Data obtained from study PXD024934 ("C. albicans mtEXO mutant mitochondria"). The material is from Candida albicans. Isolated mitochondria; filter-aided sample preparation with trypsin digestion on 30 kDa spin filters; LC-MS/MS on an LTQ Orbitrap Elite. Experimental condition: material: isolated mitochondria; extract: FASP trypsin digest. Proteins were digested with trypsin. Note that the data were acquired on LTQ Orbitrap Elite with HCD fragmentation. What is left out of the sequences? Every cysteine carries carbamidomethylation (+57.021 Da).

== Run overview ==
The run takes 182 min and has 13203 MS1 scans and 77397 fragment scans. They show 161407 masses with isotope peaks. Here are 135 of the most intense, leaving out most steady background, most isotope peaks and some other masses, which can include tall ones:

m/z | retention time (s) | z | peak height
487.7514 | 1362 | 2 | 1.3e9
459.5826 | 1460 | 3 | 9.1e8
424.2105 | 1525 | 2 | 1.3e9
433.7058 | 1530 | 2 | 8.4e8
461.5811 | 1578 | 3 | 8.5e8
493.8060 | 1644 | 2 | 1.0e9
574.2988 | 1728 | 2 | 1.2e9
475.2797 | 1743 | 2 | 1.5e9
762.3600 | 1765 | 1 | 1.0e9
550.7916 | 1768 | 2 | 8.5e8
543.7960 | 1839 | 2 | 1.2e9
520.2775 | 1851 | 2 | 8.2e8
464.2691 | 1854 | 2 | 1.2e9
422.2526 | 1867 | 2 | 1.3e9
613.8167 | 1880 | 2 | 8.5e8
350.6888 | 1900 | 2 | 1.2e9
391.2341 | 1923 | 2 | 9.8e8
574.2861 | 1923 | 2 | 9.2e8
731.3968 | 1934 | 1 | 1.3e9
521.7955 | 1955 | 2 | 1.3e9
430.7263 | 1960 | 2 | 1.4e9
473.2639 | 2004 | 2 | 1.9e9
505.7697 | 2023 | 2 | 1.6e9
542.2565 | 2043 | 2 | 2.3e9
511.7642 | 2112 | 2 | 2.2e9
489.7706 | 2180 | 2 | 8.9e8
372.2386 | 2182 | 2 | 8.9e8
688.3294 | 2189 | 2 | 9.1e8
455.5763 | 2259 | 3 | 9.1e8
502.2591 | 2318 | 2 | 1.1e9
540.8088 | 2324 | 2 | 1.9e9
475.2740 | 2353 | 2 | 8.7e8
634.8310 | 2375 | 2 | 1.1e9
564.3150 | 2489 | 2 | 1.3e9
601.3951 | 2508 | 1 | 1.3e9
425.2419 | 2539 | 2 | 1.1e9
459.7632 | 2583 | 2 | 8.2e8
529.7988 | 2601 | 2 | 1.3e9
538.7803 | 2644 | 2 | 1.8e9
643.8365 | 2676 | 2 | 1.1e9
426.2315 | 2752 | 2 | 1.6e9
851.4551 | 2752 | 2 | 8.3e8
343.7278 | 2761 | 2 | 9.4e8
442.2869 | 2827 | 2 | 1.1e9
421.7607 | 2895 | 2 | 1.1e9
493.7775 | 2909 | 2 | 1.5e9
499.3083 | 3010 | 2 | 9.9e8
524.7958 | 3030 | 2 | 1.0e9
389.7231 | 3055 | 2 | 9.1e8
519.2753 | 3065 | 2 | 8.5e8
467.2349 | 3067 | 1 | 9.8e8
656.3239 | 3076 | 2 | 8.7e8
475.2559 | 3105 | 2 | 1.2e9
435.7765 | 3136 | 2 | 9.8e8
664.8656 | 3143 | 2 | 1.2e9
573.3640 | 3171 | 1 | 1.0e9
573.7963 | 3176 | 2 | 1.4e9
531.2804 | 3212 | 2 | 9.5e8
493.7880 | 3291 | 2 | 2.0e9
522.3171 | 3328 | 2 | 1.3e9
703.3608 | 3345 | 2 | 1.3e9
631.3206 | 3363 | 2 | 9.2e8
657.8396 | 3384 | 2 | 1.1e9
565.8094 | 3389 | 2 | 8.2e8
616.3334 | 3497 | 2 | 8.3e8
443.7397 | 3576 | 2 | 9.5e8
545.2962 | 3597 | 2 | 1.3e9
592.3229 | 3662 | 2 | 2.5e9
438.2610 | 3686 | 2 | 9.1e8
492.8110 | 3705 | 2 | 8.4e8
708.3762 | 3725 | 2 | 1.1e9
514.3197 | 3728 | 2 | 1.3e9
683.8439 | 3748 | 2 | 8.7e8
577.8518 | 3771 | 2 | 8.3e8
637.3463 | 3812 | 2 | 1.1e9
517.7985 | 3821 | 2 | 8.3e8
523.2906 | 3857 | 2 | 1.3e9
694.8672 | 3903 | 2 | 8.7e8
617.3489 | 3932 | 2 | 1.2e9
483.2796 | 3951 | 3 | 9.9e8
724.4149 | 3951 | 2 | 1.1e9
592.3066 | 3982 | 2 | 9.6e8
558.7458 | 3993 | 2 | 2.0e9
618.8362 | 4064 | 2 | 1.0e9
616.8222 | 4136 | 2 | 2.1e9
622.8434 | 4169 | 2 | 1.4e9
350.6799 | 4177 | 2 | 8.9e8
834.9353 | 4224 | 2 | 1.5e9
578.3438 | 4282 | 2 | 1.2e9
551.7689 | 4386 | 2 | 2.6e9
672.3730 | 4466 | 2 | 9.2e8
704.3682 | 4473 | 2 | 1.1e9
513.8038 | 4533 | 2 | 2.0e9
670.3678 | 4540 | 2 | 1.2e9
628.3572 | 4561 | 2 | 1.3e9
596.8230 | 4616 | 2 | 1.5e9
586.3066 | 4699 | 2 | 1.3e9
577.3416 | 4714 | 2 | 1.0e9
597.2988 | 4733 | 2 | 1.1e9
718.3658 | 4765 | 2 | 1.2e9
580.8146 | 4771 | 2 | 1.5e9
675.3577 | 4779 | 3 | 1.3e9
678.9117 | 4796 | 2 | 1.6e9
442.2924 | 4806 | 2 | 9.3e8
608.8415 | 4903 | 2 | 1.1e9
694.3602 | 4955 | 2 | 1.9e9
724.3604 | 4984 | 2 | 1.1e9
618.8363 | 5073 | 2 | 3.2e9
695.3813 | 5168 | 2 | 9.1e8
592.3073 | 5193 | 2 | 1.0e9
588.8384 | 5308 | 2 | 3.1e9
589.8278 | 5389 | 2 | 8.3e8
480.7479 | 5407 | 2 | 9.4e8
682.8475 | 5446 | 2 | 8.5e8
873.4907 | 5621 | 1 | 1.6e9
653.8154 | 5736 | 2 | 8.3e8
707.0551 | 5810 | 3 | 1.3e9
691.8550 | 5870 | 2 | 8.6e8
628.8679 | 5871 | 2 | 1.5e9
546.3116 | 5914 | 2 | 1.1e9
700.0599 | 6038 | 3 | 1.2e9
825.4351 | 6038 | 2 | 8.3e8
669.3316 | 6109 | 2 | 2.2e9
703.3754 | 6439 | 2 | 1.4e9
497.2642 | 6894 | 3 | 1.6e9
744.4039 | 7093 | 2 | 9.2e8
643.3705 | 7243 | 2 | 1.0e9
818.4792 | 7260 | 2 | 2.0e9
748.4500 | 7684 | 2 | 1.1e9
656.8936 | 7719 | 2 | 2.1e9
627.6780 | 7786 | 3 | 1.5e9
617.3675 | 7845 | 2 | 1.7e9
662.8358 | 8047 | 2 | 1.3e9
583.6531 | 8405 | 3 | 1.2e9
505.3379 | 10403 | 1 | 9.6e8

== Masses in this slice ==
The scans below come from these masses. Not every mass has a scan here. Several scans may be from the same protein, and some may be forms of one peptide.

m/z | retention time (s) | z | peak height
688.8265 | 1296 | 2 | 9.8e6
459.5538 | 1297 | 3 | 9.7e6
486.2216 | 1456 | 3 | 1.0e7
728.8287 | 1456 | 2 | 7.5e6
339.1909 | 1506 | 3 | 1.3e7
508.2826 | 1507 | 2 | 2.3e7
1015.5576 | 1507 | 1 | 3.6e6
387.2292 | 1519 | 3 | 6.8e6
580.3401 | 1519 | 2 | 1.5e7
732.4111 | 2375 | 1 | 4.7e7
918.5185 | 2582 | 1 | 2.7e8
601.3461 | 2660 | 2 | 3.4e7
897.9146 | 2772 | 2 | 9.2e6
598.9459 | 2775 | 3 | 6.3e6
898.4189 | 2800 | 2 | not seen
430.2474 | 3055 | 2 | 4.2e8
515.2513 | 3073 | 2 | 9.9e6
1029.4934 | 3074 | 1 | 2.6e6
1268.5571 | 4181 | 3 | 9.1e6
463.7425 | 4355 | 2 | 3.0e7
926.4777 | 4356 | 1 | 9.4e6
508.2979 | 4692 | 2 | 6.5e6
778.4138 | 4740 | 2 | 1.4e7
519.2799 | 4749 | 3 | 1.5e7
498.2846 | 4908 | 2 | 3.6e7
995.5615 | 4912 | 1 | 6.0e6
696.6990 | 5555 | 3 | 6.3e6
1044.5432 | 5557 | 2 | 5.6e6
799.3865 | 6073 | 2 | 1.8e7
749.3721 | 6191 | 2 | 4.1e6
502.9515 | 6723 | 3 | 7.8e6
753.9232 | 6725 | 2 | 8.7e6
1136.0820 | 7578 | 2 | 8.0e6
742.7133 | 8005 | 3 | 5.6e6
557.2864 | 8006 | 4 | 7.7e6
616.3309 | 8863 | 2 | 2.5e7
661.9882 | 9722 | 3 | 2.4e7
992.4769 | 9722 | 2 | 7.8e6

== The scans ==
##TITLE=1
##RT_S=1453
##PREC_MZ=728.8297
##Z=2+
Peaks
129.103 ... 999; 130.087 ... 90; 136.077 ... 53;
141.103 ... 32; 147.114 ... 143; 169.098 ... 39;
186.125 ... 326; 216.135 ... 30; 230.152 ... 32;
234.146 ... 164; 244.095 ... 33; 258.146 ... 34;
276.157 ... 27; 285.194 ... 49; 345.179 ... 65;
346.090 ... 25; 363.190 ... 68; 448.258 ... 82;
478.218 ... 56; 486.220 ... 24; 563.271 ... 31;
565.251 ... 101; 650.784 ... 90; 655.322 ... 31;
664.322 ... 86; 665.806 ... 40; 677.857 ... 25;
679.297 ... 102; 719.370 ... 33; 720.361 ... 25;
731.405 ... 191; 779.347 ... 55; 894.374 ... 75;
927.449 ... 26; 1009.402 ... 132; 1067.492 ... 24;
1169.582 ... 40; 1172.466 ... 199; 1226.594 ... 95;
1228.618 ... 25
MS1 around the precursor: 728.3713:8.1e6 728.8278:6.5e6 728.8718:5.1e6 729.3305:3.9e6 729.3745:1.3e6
Peak identities: y1 +K 147.114 | y2 +S 234.146 | y3 +E 363.190 | y4 +D 478.218 | y5 +S 565.251 | y6 +V 664.322 | y7 +D 779.347 | y8 +D 894.374 | y9 +D 1009.402 | y10 +Y 1172.466 | y11++ +K 650.784 | y12++ +G 679.297 | b3 +VGK 285.194 | b4 +Y 448.258 | y1-NH3 130.087 | y2-H2O 216.135 | y3-H2O 345.179 | a2 129.103 | int(GK) 186.125 | int(DDD) 346.090 | Imm-Y 136.077
Sequence: VGKYDDDVSDESK (prob. 0.99)
Source protein: Dolichyl-diphosphooligosaccharide--protein glycosyltransferase subunit STT3 (STT3, Q5ALU8)

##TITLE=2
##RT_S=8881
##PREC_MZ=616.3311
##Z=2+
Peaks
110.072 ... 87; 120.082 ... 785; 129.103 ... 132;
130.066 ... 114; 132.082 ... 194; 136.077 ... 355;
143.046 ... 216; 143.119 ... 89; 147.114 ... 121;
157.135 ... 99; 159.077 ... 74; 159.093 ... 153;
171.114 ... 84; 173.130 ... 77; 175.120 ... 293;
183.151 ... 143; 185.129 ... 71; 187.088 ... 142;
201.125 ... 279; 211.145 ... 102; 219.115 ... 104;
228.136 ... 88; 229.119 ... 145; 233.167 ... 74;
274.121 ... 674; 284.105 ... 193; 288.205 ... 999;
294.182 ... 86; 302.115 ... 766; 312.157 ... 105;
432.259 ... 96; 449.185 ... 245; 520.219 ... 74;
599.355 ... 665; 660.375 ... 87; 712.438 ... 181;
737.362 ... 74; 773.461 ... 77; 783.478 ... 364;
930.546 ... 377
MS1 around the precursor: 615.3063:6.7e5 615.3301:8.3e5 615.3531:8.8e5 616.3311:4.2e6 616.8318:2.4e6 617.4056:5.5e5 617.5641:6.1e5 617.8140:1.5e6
Peak identities: y1 +R 175.120 | y2 +I 288.205 | y5 +PVD 599.355 | y6 +L 712.438 | y7 +A 783.478 | y8 +F 930.546 | b2 +DW 302.115 | b3 +F 449.185 | b4 +A 520.219 | b2-H2O 284.105 | a2 274.121 | int(AL-CO) 157.135 | int(LP-CO) 183.151 | int(AL) 185.129 | int(DI-CO) 201.125 | int(LP) 211.145 | int(FA) 219.115 | int(DI) 229.119 | int(PVD) 312.157 | Imm-F 120.082 | Imm-W 159.093
Sequence: DWFALPVDIR (prob. 0.99)
Source protein: Dolichyl-diphosphooligosaccharide--protein glycosyltransferase subunit STT3 (STT3, Q5ALU8)

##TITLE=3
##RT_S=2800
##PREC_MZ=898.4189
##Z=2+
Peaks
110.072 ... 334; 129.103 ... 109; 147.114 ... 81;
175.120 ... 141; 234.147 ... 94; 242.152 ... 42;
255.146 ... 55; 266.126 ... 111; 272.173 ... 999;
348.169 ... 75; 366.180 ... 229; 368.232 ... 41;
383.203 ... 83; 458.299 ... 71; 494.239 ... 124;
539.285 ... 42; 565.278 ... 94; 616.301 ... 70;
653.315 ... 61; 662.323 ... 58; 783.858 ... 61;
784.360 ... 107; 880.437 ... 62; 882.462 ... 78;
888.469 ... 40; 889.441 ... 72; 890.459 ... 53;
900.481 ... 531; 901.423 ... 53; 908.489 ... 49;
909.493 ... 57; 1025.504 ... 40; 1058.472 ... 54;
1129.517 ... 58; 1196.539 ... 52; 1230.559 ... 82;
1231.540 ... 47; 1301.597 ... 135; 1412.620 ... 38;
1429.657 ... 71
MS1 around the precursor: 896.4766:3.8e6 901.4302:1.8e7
Peak identities: y1 +K 147.114 | y2 +S 234.147 | y7 653.315 | y10 +FEE 1058.472 | y11 +A 1129.517 | y12 +T 1230.559 | y13 +A 1301.597 | y14 +Q 1429.657 | y15++ +H 783.858 | b3 +DLH 366.180 | b4 +Q 494.239 | b5 +A 565.278 | y1-H2O 129.103 | y14-NH3 1412.620 | b3-H2O 348.169 | Imm-H 110.072 | y15++ M+1 784.360
Sequence: DLHQATAFEESSSGTSK at M+1 (prob. 0.99)
Source protein: Dolichyl-diphosphooligosaccharide--protein glycosyltransferase subunit STT3 (STT3, Q5ALU8)

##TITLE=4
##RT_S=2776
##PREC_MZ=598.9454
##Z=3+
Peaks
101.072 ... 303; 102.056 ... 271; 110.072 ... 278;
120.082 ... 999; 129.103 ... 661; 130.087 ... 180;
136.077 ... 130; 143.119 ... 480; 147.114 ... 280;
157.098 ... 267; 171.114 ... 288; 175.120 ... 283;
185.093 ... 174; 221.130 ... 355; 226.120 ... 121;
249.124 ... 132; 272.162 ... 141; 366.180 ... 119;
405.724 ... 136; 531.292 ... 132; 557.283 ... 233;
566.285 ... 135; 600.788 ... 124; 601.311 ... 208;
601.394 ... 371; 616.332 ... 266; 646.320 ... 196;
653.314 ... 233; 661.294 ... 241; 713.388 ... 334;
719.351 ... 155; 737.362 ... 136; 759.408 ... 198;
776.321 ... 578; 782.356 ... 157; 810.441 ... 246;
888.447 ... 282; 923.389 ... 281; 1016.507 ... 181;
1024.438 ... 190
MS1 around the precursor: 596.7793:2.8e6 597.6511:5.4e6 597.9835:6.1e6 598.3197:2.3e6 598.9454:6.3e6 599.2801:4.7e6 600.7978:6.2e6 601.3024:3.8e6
Peak identities: y1 +K 147.114 | y6 566.285 | y7 +S 653.314 | y8 +E 782.356 | b3 +DLH 366.180 | b7 737.362 | y1-H2O 129.103 | y1-NH3 130.087 | b7-H2O 719.351 | Imm-Q 101.072 | Imm-E 102.056 | Imm-H 110.072 | Imm-F 120.082
Sequence: DLHQATAFEESSSGTSK (prob. 0.90)
Source protein: Dolichyl-diphosphooligosaccharide--protein glycosyltransferase subunit STT3 (STT3, Q5ALU8)
Likely interfering peptide: GLTFDENNER/2 at m/z 597.77, with b2 171.114 | y1 175.120 | b3 272.162 | y5 661.294 | y6 776.321 | y7 923.389 | y8 1024.438

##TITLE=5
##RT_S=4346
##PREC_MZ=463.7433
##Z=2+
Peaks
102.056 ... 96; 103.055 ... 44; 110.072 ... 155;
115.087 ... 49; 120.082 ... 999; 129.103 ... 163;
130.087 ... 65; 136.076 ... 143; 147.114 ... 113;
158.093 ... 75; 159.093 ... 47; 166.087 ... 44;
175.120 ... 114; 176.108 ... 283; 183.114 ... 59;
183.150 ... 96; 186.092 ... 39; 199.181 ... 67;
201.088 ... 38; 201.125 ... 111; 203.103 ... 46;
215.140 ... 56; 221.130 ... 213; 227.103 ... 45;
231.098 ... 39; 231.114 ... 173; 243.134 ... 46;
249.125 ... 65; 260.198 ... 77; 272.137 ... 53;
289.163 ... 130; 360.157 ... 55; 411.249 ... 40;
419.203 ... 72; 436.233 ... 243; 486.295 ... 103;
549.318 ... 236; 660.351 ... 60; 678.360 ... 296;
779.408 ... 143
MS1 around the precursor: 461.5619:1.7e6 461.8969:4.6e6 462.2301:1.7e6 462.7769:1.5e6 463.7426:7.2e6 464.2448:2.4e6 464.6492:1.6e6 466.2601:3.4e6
Peak identities: y1 +R 175.120 | y3 +GG 289.163 | y4 +F 436.233 | y5 +L 549.318 | y6 +E 678.360 | y7 +T 779.408 | b2 +FT 249.125 | y1-NH3 158.093 | y3-NH3 272.137 | y4-NH3 419.203 | y6-H2O 660.351 | b2-H2O 231.114 | b3-H2O 360.157 | a2 221.130 | int(TE-CO) 203.103 | int(EL-CO) 215.140 | int(TE) 231.098 | int(EL) 243.134 | Imm-E 102.056 | Imm-F 120.082
Sequence: FTELFGGR (prob. 0.99)
Source protein: Dolichyl-diphosphooligosaccharide--protein glycosyltransferase subunit STT3 (STT3, Q5ALU8)

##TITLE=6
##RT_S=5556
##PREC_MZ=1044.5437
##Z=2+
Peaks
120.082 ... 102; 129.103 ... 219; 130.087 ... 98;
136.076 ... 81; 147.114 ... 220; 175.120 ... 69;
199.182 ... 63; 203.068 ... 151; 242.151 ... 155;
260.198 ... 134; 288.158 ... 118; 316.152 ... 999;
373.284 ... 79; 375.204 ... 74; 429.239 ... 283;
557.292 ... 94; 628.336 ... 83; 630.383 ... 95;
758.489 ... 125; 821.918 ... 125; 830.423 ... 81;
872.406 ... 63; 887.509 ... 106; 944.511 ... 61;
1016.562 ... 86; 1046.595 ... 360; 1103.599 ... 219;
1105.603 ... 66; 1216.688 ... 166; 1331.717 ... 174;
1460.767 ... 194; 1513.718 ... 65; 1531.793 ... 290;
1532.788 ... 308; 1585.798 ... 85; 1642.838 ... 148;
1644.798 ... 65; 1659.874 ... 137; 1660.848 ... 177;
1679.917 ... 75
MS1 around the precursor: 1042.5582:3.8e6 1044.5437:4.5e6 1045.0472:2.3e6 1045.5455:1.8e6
Peak identities: y1 +K 147.114 | y2 +L 260.198 | y3 +L 373.284 | y5 +QE 630.383 | y6 +K 758.489 | y8 +EE 1016.562 | y9 +S 1103.599 | y10 +L 1216.688 | y11 +D 1331.717 | y12 +E 1460.767 | y13 +A 1531.793 | y14 +Q 1659.874 | y14++ 830.423 | b2 +SD 203.068 | b3 +I 316.152 | b4 +I 429.239 | b5 +Q 557.292 | b6 +A 628.336 | b8 +ED 872.406 | y1-H2O 129.103 | y1-NH3 130.087 | y14-NH3 1642.838 | y14-NH3++ 821.918 | a3 288.158 | int(IQ) 242.151 | y13 M+1 1532.788
Sequence: SDIIQAEDLSEEKQELLK (prob. 0.99)
Source protein: Nucleolar GTP-binding protein 1 (NOG1, A0A1D8PKD3)

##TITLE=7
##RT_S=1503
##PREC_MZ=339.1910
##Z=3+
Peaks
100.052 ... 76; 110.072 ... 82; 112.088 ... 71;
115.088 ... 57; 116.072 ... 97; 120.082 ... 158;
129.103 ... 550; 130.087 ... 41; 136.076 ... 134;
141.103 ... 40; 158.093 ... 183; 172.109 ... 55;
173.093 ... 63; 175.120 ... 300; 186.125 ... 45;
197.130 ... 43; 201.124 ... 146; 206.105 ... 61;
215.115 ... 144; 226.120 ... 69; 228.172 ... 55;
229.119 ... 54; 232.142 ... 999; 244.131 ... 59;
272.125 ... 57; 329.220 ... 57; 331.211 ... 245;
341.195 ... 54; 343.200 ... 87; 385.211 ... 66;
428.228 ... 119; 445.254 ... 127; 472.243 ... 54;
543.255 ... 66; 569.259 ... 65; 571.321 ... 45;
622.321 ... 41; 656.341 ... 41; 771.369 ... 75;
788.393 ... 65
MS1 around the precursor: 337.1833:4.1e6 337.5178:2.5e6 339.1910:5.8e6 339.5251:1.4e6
Peak identities: y1 +R 175.120 | y2 +G 232.142 | y3 +V 331.211 | y4 +N 445.254 | y7 +DLD 788.393 | b2 +VK 228.172 | b3 +D 343.200 | y1-NH3 158.093 | y2-NH3 215.115 | y4-NH3 428.228 | y5-NH3 543.255 | y6-NH3 656.341 | y7-NH3 771.369 | int(DL-CO) 201.124 | int(DL) 229.119 | int(KD) 244.131 | int(KDLD) 472.243 | Imm-R-NH3 112.088
Sequence: VKDLDNVGR (prob. 0.99)
Source protein: Dolichyl-diphosphooligosaccharide--protein glycosyltransferase subunit STT3 (STT3, Q5ALU8)

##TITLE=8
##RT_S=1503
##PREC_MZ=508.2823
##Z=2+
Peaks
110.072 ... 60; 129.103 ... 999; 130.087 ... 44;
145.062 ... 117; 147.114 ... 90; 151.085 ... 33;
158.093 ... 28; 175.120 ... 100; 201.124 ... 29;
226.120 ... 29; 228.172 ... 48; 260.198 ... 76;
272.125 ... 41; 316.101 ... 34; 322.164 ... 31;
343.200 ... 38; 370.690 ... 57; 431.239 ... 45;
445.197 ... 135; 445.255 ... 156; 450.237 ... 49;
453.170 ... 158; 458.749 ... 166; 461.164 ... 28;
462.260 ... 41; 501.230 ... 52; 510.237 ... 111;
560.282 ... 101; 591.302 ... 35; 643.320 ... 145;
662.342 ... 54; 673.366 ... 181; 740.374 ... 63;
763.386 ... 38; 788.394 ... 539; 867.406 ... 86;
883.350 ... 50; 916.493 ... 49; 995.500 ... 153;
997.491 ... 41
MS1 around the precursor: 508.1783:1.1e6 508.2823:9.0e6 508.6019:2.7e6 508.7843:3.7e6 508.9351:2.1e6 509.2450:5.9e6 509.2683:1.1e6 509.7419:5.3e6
Same neutral mass as scan 7, at another charge and at about the same time. Shared peaks include that scan's b2, b3, y1, y4 and y7.
Peak identities: y1 +R 175.120 | y4 +NVG 445.255 | y5 +D 560.282 | y6 +L 673.366 | y7 +D 788.394 | y8 +K 916.493 | y8++ 458.749 | b2 +VK 228.172 | b3 +D 343.200 | y1-NH3 158.093 | y8-NH3++ 450.237
Sequence: VKDLDNVGR (prob. 0.99)
Source protein: Dolichyl-diphosphooligosaccharide--protein glycosyltransferase subunit STT3 (STT3, Q5ALU8)

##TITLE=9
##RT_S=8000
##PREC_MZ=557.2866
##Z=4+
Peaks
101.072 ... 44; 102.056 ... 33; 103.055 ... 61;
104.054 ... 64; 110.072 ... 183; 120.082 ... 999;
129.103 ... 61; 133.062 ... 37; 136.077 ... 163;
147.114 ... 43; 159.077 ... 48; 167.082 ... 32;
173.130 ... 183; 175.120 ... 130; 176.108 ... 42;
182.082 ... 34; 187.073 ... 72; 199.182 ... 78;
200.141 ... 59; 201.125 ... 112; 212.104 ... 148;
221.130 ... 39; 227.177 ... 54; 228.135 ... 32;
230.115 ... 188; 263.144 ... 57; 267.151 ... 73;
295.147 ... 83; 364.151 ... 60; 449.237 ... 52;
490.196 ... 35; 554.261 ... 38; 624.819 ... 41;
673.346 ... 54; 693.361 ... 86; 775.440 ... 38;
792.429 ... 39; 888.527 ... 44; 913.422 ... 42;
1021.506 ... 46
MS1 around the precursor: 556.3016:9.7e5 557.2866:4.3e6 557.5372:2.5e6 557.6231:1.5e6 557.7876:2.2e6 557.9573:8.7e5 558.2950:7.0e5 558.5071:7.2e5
Peak identities: y1 +R 175.120 | y5 693.361 | y6 +V 792.429 | y8 +ND 1021.506 | y10++ +NI 624.819 | y11++ +P 673.346 | y11+++ 449.237 | b3 +FTD 364.151 | a2 221.130 | int(LS-CO) 173.130 | int(LL-CO) 199.182 | int(NI-CO) 200.141 | int(LS) 201.125 | int(PN) 212.104 | int(LL) 227.177 | int(NI) 228.135 | int(PNIND) 554.261 | Imm-H 110.072 | Imm-F 120.082
Sequence: FTDLLSGFPNINDVHPFHR (prob. 0.90)
Source protein: Nucleolar GTP-binding protein 1 (NOG1, A0A1D8PKD3)

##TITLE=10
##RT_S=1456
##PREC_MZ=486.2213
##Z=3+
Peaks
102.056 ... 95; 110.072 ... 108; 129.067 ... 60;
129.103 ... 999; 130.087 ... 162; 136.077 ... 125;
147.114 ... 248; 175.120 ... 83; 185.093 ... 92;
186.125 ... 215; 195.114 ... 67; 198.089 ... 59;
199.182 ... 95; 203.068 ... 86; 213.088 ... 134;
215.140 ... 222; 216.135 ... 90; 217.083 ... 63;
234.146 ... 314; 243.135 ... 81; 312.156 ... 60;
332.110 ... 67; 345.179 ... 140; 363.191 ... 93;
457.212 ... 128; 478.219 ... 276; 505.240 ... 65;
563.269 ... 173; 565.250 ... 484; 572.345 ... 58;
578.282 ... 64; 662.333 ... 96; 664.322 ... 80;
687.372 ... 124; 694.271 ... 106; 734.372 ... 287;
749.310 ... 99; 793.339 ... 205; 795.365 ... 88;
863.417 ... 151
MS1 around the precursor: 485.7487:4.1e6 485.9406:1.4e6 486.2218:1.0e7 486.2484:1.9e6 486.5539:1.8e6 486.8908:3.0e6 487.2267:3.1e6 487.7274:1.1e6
The same neutral mass as scan 1, at another charge and at about the same time. Shared peaks include that scan's y1, y2, y3, y4, y5 and y6.
Peak identities: y1 +K 147.114 | y2 +S 234.146 | y3 +E 363.191 | y4 +D 478.219 | y5 +S 565.250 | y6 +V 664.322 | b7 793.339 | y1-NH3 130.087 | y2-H2O 216.135 | y3-H2O 345.179 | a2 129.103 | int(GK) 186.125 | int(SD) 203.068 | int(ES) 217.083 | int(SDE) 332.110 | Imm-E 102.056 | Imm-Y 136.077
Sequence: VGKYDDDVSDESK (prob. 0.99)
Source protein: Dolichyl-diphosphooligosaccharide--protein glycosyltransferase subunit STT3 (STT3, Q5ALU8)

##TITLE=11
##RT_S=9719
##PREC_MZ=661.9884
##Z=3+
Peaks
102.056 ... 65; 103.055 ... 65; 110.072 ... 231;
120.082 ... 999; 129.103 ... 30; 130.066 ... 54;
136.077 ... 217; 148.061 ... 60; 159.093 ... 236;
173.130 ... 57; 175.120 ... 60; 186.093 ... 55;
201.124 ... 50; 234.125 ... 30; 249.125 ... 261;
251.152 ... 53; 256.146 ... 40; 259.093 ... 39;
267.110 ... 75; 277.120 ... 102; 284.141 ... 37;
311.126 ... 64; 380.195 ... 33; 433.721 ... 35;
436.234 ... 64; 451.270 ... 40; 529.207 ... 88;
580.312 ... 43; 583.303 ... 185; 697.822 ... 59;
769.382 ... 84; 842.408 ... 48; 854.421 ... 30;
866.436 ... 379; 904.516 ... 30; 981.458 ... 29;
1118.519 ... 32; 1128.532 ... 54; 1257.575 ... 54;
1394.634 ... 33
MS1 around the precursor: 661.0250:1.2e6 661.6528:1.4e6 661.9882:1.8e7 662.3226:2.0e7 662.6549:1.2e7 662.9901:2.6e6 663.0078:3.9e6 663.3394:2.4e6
Peak identities: y1 +R 175.120 | y3 +NF 436.234 | y4 +F 583.303 | y5 +W 769.382 | y6 +P 866.436 | y6++ 433.721 | y7 +D 981.458 | y8 +F 1128.532 | y9 +E 1257.575 | y10 +H 1394.634 | y10++ 697.822 | y13++ +SII 854.421 | b2 +FE 277.120 | b9 1118.519 | a2 249.125 | int(SI-CO) 173.130 | int(SI) 201.124 | int(IH) 251.152 | int(PW-CO) 256.146 | int(HE) 267.110 | int(PW) 284.141 | int(IHE) 380.195 | int(SIIH) 451.270 | int(HEFD) 529.207 | Imm-E 102.056 | Imm-H 110.072 | Imm-F 120.082 | Imm-W 159.093
Sequence: FESIIHEFDPWFNFR (prob. 0.99)
Source protein: Dolichyl-diphosphooligosaccharide--protein glycosyltransferase subunit STT3 (STT3, Q5ALU8)

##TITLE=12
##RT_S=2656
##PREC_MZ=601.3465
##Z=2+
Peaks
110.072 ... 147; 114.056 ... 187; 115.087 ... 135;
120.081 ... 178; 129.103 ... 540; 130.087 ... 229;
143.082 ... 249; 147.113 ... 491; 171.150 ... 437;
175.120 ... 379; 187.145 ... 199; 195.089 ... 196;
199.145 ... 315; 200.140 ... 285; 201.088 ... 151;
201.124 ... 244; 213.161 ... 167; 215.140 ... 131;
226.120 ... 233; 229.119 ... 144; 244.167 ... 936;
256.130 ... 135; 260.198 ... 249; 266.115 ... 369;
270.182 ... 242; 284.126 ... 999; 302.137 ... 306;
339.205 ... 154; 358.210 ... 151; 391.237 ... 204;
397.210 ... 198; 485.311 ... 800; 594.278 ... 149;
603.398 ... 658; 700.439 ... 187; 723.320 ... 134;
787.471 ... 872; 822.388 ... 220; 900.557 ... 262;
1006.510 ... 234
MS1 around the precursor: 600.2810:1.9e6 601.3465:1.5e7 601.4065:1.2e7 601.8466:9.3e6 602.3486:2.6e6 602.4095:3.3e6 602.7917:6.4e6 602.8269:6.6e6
Peak identities: y1 +K 147.113 | y2 +L 260.198 | y4 +PQ 485.311 | y6 +SK 700.439 | y7 +S 787.471 | y8 +I 900.557 | b1 +[Acetyl]-A 114.056 | b2 +S 201.088 | b3 +T 302.137 | y1-H2O 129.103 | y1-NH3 130.087 | b3-H2O 284.126 | b4-H2O 397.210 | int(PQL) 339.205
Sequence: [Acetyl]-ASTISSKPQLK (prob. 0.99)
Source protein: Dolichyl-diphosphooligosaccharide--protein glycosyltransferase subunit STT3 (STT3, Q5ALU8)

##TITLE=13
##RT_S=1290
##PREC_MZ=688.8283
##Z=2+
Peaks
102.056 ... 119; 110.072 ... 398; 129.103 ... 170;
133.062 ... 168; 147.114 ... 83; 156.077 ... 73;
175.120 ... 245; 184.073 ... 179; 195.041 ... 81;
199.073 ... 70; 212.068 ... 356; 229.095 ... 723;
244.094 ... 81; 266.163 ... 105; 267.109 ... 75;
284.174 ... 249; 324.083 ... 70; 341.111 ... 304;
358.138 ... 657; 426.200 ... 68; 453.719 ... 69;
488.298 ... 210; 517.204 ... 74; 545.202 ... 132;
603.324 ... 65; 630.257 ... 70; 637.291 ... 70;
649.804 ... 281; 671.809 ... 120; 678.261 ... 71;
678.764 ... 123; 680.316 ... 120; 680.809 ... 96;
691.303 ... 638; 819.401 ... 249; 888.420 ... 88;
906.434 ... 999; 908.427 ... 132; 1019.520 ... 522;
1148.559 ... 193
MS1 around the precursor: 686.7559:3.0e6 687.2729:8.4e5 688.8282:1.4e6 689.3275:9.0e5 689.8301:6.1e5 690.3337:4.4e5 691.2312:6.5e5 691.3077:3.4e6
Peak identities: y1 +R 175.120 | y4 +ANK 488.298 | y5 +D 603.324 | y7 +ES 819.401 | y8 +S 906.434 | y8++ 453.719 | y9 +L 1019.520 | y10 +E 1148.559 | b2 +NN 229.095 | b3 +E 358.138 | y8-H2O 888.420 | b2-NH3 212.068 | b3-NH3 341.111 | precursor-NH3++ 680.316 | int(NE) 244.094 | Imm-E 102.056
Sequence: NNELSESDANKR (prob. 0.99)
Source protein: Dephospho-CoA kinase (CAALFM_C505130CA, Q5AK15)

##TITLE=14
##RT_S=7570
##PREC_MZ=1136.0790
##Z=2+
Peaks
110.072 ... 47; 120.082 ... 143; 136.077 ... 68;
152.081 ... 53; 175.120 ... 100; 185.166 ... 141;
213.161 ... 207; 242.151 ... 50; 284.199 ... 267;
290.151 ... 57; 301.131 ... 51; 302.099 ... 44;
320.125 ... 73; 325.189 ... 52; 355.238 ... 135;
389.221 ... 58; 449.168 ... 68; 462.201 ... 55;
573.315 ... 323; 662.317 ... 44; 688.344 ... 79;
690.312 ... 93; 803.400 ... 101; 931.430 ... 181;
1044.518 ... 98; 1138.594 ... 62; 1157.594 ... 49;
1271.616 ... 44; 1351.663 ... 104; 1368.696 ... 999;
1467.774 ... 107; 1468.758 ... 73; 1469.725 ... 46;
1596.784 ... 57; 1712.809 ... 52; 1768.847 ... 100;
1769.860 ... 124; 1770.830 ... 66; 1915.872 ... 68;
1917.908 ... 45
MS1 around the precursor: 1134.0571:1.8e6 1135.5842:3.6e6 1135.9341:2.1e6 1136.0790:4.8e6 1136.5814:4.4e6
Peak identities: y1 +R 175.120 | y5 573.315 | y6 +D 688.344 | y8 +NE 931.430 | y9 +I 1044.518 | y10 +L 1157.594 | y12 +PN 1368.696 | y13 +V 1467.774 | y16 +GDE 1768.847 | b2 +IV 213.161 | b3 +A 284.199 | b4 +A 355.238 | b8 803.400 | y12-NH3 1351.663 | a2 185.166 | int(VAA) 242.151 | int(AAF) 290.151 | int(GDE) 302.099 | int(FGD) 320.125 | int(PNL) 325.189 | int(VAAF) 389.221 | int(FGDE) 449.168 | Imm-F 120.082 | y16 M+1 1769.860
Sequence: IVAAFGDEVPNLINEDGNLNR at M+1 (prob. 0.99)
Source protein: Dephospho-CoA kinase (CAALFM_C505130CA, Q5AK15)

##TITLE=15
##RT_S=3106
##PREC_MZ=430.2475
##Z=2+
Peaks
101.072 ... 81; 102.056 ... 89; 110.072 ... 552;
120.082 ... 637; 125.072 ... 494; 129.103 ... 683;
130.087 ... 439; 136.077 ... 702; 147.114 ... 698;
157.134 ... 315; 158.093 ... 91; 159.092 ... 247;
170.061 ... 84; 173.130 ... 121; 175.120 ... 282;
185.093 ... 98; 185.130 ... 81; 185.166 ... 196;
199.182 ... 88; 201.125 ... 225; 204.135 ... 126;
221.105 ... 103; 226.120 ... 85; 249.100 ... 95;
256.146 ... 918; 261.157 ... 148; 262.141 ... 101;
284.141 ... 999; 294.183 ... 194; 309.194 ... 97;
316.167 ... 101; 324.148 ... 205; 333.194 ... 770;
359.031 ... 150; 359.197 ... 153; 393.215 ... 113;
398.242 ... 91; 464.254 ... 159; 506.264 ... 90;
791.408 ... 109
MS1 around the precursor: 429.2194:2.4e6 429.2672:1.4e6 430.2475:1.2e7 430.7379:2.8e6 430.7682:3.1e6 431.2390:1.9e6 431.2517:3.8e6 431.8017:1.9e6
Peak identities: none
Sequence: not identified

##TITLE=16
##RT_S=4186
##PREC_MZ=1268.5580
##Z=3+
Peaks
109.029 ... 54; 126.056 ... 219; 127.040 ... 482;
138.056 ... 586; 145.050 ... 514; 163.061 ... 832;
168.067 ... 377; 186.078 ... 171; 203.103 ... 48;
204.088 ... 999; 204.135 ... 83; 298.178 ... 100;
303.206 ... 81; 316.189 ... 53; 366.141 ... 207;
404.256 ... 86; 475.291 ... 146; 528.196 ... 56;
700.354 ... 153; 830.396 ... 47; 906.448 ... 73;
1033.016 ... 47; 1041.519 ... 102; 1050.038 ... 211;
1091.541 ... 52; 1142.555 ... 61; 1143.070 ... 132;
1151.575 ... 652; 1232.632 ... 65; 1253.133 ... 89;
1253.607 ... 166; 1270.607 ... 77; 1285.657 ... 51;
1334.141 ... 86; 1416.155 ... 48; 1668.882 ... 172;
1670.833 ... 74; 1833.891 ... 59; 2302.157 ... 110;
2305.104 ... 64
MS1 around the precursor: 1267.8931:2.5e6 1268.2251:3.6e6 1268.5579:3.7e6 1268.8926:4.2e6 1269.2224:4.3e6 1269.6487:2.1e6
Peak identities: none
Sequence: none found

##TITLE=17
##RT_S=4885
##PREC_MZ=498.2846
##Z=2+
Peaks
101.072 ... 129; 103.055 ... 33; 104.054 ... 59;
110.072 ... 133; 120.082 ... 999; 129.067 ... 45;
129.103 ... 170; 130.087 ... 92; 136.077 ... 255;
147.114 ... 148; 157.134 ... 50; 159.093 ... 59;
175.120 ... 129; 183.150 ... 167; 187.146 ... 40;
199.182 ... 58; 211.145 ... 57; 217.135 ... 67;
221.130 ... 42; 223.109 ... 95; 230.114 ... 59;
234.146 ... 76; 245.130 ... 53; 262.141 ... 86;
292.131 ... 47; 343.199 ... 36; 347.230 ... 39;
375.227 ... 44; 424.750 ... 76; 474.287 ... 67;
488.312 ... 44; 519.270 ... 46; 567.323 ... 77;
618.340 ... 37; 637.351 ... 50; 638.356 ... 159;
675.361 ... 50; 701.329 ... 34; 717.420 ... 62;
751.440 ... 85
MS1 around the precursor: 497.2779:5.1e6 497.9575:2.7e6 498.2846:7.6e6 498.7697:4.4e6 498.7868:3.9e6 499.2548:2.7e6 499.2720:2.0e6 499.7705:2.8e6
Peak identities: y1 +K 147.114 | y2 +S 234.146 | y3 +L 347.230 | y5 +GY 567.323 | y6 +A 638.356 | y7 +I 751.440 | y8++ +P 424.750 | b2 +FP 245.130 | y1-H2O 129.103 | y1-NH3 130.087 | a2 217.135 | int(AG-CO) 101.072 | int(AG) 129.067 | int(PI-CO) 183.150 | int(PI) 211.145 | int(AGY) 292.131 | Imm-F 120.082 | Imm-Y 136.077
Sequence: FPIAGYLSK (prob. 0.99)
Source protein: Dolichyl-diphosphooligosaccharide--protein glycosyltransferase subunit STT3 (STT3, Q5ALU8)

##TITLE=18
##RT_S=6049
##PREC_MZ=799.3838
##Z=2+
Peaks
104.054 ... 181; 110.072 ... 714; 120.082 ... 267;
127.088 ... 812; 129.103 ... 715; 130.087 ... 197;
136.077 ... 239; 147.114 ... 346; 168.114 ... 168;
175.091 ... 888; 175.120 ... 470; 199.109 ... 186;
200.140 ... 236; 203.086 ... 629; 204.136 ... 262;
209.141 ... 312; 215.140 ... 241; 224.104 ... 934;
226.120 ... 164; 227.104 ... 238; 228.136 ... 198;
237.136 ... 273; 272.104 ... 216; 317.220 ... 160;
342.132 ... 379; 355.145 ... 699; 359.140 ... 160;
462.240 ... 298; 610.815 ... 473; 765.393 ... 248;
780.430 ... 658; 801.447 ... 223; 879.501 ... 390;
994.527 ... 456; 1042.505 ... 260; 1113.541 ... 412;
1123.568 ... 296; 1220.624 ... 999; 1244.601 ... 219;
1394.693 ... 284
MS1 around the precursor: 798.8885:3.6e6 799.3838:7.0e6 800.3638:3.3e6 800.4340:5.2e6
Peak identities: y1 +R 175.120 | y6 780.430 | y7 +V 879.501 | y8 +D 994.527 | y9 +E 1123.568 | y10 +P 1220.624 | y10++ 610.815 | y12 +SS 1394.693 | b2 +AM 203.086 | b4-H2O 359.140 | a2 175.091 | int(PE-CO) 199.109 | int(PE) 227.104 | int(PED) 342.132 | Imm-M 104.054 | Imm-Y 136.077
Sequence: AMSSPEDVSYEILR at M+1 (prob. 0.99)
Source protein: Dolichyl-diphosphooligosaccharide--protein glycosyltransferase subunit STT3 (STT3, Q5ALU8)

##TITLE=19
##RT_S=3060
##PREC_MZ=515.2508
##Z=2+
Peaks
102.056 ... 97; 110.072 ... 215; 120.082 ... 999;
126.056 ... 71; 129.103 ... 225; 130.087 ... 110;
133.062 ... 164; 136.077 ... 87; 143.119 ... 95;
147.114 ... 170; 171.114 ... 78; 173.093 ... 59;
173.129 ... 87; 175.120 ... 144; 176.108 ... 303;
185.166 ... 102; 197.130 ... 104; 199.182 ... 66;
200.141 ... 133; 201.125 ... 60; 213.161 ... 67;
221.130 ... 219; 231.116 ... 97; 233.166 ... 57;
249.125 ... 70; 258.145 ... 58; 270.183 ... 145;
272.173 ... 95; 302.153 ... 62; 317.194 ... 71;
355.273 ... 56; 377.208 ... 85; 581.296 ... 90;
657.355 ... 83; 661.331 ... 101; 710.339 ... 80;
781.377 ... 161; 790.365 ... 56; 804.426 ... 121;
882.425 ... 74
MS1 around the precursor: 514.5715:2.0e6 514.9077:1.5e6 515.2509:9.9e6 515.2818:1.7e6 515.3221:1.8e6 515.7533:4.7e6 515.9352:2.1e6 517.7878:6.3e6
Peak identities: y1 +K 147.114 | y3 +TE 377.208 | y5 +GF 581.296 | y6 +E 710.339 | y7 +A 781.377 | y8 +T 882.425 | b2 +FT 249.125 | y1-H2O 129.103 | y1-NH3 130.087 | y2-H2O 258.145 | b2-H2O 231.116 | b3-H2O 302.153 | a2 221.130 | int(TA) 173.093 | Imm-E 102.056 | Imm-F 120.082
Sequence: FTAEGFTEK (prob. 0.99)
Source protein: Nucleolar GTP-binding protein 1 (NOG1, A0A1D8PKD3)

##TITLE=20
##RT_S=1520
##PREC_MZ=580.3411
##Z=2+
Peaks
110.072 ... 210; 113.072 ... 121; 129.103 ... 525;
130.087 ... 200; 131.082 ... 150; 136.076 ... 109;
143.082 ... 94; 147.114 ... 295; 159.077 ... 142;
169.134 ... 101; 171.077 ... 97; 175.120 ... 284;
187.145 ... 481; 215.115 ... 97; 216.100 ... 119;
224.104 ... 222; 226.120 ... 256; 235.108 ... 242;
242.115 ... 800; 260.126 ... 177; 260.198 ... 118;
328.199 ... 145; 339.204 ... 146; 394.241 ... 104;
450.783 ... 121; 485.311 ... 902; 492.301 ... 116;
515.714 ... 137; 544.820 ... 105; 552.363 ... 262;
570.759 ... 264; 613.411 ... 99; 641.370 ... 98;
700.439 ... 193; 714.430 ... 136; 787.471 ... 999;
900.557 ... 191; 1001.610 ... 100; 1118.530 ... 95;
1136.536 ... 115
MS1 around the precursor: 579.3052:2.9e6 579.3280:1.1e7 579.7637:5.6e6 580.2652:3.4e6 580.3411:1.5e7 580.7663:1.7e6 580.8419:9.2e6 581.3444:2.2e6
Against scan 12, this peptide measures about 42.01 Da lighter. The peaks in common include scan 12's y1, y2, y4, y6, y7 and y8. Shifted by that mass: scan 12's b2 to 159.077, b3 to 260.126.
Peak identities: y1 +K 147.114 | y2 +L 260.198 | y4 +PQ 485.311 | y5 +K 613.411 | y6 +S 700.439 | y7 +S 787.471 | y7++ 394.241 | y8 +I 900.557 | y8++ 450.783 | y9 +T 1001.610 | y10++ +S 544.820 | b2 +AS 159.077 | b3 +T 260.126 | y1-H2O 129.103 | y1-NH3 130.087 | y9-H2O++ 492.301 | b3-H2O 242.115 | a2 131.082 | int(PQ) 226.120 | int(PQL) 339.204
Sequence: ASTISSKPQLK (prob. 0.99)
Source protein: Dolichyl-diphosphooligosaccharide--protein glycosyltransferase subunit STT3 (STT3, Q5ALU8)

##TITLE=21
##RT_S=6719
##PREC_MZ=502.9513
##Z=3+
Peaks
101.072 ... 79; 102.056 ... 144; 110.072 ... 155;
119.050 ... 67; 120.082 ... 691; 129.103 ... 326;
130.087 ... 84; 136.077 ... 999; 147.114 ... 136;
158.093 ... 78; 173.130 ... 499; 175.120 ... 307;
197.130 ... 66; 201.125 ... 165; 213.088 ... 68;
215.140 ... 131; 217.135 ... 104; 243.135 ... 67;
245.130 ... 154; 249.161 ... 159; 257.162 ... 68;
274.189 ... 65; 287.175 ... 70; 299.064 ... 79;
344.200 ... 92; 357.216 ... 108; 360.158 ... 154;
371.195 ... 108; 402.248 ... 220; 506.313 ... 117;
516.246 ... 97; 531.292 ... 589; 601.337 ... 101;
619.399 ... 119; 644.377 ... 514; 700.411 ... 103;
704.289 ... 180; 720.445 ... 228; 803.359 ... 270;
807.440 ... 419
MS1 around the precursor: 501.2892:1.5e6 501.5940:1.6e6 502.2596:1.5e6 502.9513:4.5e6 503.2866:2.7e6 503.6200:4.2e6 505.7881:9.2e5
Peak identities: y1 +R 175.120 | y2 +V 274.189 | y3 +Q 402.248 | y4 +E 531.292 | y5 +L 644.377 | y6 +Y 807.440 | b3 +LKD 357.216 | b5 +PF 601.337 | b6 +V 700.411 | y1-NH3 158.093 | y2-NH3 257.162 | int(DP) 213.088 | int(LE-CO) 215.140 | int(PF-CO) 217.135 | int(LE) 243.135 | int(PF) 245.130 | int(PFV) 344.200 | int(DPF) 360.158 | int(LEQ) 371.195 | Imm-Q 101.072 | Imm-E 102.056 | Imm-F 120.082 | Imm-Y 136.077
Sequence: LKDPFVYLEQVR (prob. 0.99)
Source protein: Nucleolar GTP-binding protein 1 (NOG1, A0A1D8PKD3)

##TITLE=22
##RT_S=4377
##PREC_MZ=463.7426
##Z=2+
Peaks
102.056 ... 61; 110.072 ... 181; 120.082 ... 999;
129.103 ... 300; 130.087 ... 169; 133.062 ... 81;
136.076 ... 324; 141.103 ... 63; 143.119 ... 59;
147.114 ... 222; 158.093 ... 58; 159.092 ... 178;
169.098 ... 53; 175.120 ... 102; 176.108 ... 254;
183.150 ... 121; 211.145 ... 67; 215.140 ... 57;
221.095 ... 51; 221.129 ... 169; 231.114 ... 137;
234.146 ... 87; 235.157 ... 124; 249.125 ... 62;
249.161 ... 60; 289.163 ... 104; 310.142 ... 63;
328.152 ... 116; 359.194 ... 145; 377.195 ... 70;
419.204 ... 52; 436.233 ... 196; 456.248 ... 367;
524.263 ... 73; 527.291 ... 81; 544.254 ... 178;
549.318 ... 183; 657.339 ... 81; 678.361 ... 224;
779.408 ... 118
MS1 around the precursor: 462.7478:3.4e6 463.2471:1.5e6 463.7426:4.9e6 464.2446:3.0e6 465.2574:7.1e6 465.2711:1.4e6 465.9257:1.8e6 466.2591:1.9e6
The same precursor as scan 5. The peaks in common include scan 5's b2, y1, y3, y4, y5, y6 and y7.
Peak identities: y1 +R 175.120 | y3 +GG 289.163 | y4 +F 436.233 | y5 +L 549.318 | y6 +E 678.361 | y7 +T 779.408 | b2 +FT 249.125 | y1-NH3 158.093 | y4-NH3 419.204 | b2-H2O 231.114 | a2 221.129 | Imm-E 102.056 | Imm-F 120.082
Sequence: FTELFGGR (prob. 0.99)
Source protein: Dolichyl-diphosphooligosaccharide--protein glycosyltransferase subunit STT3 (STT3, Q5ALU8)

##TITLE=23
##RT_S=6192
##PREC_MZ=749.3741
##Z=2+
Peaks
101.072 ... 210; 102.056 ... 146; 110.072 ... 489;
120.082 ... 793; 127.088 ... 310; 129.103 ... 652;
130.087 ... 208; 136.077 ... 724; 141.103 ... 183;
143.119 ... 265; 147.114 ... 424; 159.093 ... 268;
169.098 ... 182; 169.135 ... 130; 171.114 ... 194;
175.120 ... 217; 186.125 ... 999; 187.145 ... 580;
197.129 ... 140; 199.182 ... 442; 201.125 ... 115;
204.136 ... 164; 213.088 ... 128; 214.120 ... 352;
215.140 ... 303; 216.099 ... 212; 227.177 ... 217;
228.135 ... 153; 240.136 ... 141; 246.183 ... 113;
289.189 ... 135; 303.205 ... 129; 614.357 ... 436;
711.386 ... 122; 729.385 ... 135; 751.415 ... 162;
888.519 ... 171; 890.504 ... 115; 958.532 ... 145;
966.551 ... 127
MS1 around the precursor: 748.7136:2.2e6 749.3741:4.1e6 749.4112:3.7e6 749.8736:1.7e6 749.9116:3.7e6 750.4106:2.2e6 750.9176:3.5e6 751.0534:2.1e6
Peak identities: y1 +K 147.114 | y3 +AA 289.189 | y6 +PDI 614.357 | y7 +D 729.385 | b2 +NV 214.120 | y1-H2O 129.103 | y1-NH3 130.087 | y2-NH3 201.125 | a2 186.125 | Imm-Y 136.077
Sequence: NVYDYLDPDIAAK at M+1 (prob. 0.85)
Source protein: Nucleolar GTP-binding protein 1 (NOG1, A0A1D8PKD3)

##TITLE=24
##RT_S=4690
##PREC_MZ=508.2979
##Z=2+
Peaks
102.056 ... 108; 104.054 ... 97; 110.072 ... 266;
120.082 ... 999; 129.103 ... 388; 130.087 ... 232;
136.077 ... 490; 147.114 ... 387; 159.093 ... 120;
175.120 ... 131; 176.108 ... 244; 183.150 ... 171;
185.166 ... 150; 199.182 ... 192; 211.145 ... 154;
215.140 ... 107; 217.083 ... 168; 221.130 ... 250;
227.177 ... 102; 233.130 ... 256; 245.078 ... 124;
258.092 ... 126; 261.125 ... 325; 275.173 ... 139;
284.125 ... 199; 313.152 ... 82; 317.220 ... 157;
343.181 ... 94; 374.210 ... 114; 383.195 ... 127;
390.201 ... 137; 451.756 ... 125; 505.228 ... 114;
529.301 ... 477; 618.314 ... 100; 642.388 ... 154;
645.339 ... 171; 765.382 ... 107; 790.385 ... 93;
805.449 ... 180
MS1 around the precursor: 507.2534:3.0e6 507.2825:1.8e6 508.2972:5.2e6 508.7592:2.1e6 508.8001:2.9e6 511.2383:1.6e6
Peak identities: y1 +K 147.114 | y3 +AV 317.220 | y5 +PD 529.301 | y6 +I 642.388 | y7 +Y 805.449 | y8++ +P 451.756 | b2 +LP 211.145 | b3 +Y 374.210 | y1-H2O 129.103 | y1-NH3 130.087 | a2 183.150 | int(PDA) 284.125 | int(PDAV) 383.195 | Imm-Y 136.077
Sequence: LPYIPDAVK (prob. 0.99)
Source protein: Nucleolar GTP-binding protein 1 (NOG1, A0A1D8PKD3)

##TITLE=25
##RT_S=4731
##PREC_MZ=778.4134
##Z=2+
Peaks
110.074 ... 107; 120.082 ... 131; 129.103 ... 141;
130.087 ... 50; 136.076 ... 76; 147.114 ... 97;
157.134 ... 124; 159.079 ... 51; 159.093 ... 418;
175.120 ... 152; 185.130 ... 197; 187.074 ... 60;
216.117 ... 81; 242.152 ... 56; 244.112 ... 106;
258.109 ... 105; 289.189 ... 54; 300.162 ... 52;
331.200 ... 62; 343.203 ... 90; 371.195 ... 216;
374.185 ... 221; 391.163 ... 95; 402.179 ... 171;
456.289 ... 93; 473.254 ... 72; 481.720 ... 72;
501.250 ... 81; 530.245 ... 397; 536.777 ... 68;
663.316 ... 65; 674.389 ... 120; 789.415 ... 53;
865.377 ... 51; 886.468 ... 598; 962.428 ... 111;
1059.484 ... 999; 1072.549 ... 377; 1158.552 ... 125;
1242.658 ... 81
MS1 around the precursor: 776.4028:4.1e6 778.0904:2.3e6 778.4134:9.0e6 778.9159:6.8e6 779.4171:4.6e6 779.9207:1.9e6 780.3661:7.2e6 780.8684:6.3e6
Peak identities: y1 +R 175.120 | y5 674.389 | y6 +D 789.415 | y7 +P 886.468 | y8 +W 1072.549 | y8++ 536.777 | y10 +GI 1242.658 | b2 +IA 185.130 | b4 +EG 371.195 | a2 157.134 | int(AEG) 258.109 | Imm-W 159.093
Sequence: IAEGIWPDEIKER (prob. 0.99)
Source protein: Dolichyl-diphosphooligosaccharide--protein glycosyltransferase subunit STT3 (STT3, Q5ALU8)

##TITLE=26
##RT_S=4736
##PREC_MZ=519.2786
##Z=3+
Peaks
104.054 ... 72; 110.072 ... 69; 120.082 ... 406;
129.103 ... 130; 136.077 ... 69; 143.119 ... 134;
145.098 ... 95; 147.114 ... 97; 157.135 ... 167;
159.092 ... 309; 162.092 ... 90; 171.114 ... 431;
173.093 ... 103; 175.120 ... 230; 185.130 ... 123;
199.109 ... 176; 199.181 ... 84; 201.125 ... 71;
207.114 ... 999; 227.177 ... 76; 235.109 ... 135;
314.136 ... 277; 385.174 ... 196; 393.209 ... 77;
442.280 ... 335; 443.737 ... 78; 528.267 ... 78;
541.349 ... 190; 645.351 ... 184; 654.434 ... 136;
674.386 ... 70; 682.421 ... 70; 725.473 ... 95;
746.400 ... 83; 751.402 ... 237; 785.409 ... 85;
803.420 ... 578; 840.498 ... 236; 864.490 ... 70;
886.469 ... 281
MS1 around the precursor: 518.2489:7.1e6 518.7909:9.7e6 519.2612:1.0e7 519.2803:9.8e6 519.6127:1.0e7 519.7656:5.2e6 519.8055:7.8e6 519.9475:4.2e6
The same neutral mass as scan 25, at another charge and at about the same time. Shared peaks include scan 25's b2, y1, y5 and y7.
Peak identities: y1 +R 175.120 | y5 674.386 | y7 +PD 886.469 | y7++ 443.737 | b2 +IA 185.130 | y8-NH3++ 528.267 | a2 157.135 | Imm-W 159.092
Sequence: IAEGIWPDEIKER (prob. 0.90)
Source protein: Dolichyl-diphosphooligosaccharide--protein glycosyltransferase subunit STT3 (STT3, Q5ALU8)

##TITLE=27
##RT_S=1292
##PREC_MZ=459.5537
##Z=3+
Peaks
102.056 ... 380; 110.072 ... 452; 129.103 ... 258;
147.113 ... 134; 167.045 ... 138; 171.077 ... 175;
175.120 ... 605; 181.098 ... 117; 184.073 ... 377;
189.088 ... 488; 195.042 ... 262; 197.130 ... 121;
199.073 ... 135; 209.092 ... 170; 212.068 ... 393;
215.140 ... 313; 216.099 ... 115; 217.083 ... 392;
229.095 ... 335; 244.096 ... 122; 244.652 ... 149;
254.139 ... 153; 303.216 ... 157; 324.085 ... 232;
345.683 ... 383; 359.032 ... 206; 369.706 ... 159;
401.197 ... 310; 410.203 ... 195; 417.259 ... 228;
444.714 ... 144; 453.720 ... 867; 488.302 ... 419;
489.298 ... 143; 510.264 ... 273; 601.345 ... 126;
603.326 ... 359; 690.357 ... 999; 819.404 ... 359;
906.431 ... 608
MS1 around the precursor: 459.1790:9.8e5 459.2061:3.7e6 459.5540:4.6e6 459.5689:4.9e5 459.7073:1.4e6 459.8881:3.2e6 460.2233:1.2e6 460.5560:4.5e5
Same neutral mass as scan 13, at another charge and at about the same time. Shared peaks include scan 13's b2, y1, y4, y5, y7, y8 and y8++.
Peak identities: y1 +R 175.120 | y2 +K 303.216 | y3 +N 417.259 | y4 +A 488.302 | y4++ 244.652 | y5 +D 603.326 | y6 +S 690.357 | y6++ 345.683 | y7 +E 819.404 | y7++ 410.203 | y8 +S 906.431 | y8++ 453.720 | y9++ +L 510.264 | b2 +NN 229.095 | y7-H2O++ 401.197 | y8-H2O++ 444.714 | b2-NH3 212.068 | int(SE-CO) 189.088 | int(SE-H2O) 199.073 | int(NE-CO) 216.099 | int(SE) 217.083 | int(NE) 244.096 | Imm-E 102.056
Sequence: NNELSESDANKR (prob. 0.99)
Source protein: Dephospho-CoA kinase (CAALFM_C505130CA, Q5AK15)

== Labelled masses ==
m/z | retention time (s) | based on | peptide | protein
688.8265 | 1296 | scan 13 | NNELSESDANKR | Dephospho-CoA kinase (Q5AK15)
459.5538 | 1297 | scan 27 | NNELSESDANKR | Dephospho-CoA kinase (Q5AK15)
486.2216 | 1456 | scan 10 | VGKYDDDVSDESK | STT3
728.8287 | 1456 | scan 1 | VGKYDDDVSDESK | STT3
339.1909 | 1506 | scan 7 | VKDLDNVGR | STT3
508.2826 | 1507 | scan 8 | VKDLDNVGR | STT3
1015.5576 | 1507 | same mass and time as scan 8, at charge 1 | VKDLDNVGR | STT3
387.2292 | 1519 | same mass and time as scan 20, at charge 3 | ASTISSKPQLK | STT3
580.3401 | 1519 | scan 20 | ASTISSKPQLK | STT3
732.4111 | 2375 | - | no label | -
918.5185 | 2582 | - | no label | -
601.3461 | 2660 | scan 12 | [Acetyl]-ASTISSKPQLK | STT3
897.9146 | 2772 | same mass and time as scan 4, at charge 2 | DLHQATAFEESSSGTSK | STT3
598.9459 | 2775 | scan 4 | DLHQATAFEESSSGTSK | STT3
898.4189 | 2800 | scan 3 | DLHQATAFEESSSGTSK at M+1 | STT3
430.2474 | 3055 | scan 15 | no label | -
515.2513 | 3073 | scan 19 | FTAEGFTEK | NOG1
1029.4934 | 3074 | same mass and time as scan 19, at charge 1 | FTAEGFTEK | NOG1
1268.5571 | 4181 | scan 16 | no label | -
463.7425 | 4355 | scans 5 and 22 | FTELFGGR | STT3
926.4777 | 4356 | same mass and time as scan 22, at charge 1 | FTELFGGR | STT3
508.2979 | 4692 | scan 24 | LPYIPDAVK | NOG1
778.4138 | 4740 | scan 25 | IAEGIWPDEIKER | STT3
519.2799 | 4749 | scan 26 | IAEGIWPDEIKER | STT3
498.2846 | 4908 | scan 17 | FPIAGYLSK | STT3
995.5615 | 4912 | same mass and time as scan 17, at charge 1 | FPIAGYLSK | STT3
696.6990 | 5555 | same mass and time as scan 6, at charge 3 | SDIIQAEDLSEEKQELLK | NOG1
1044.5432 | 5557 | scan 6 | SDIIQAEDLSEEKQELLK | NOG1
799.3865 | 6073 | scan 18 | AMSSPEDVSYEILR at M+1 | STT3
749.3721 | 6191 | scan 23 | NVYDYLDPDIAAK at M+1 | NOG1
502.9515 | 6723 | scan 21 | LKDPFVYLEQVR | NOG1
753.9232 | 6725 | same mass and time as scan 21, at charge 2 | LKDPFVYLEQVR | NOG1
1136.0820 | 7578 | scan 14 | IVAAFGDEVPNLINEDGNLNR at M+1 | Dephospho-CoA kinase (Q5AK15)
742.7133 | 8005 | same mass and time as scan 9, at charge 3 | FTDLLSGFPNINDVHPFHR | NOG1
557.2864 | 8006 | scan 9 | FTDLLSGFPNINDVHPFHR | NOG1
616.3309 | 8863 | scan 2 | DWFALPVDIR | STT3
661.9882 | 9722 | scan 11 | FESIIHEFDPWFNFR | STT3
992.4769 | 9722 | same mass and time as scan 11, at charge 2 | FESIIHEFDPWFNFR | STT3

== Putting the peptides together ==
- Scans 1, 2, 3, 4, 5, 7, 8, 10, 11, 12, 17, 18, 20, 22, 25 and 26: 10 peptides of Dolichyl-diphosphooligosaccharide--protein glycosyltransferase subunit STT3 (STT3, Q5ALU8). These scans cover residues 2-12, 48-62, 112-121, 448-460, 470-478, 579-592, 623-635, 667-674 and 712-737 of its 751 residues.
- Scans 6, 9, 19, 21, 23 and 24: 6 peptides of Nucleolar GTP-binding protein 1 (NOG1, A0A1D8PKD3). These scans cover residues 52-79, 143-154, 290-307, 375-383 and 440-452 of its 640 residues.
- Scans 13, 14 and 27: 2 peptides of Dephospho-CoA kinase (CAALFM_C505130CA, Q5AK15). These scans cover residues 50-70 and 151-162 of its 241 residues.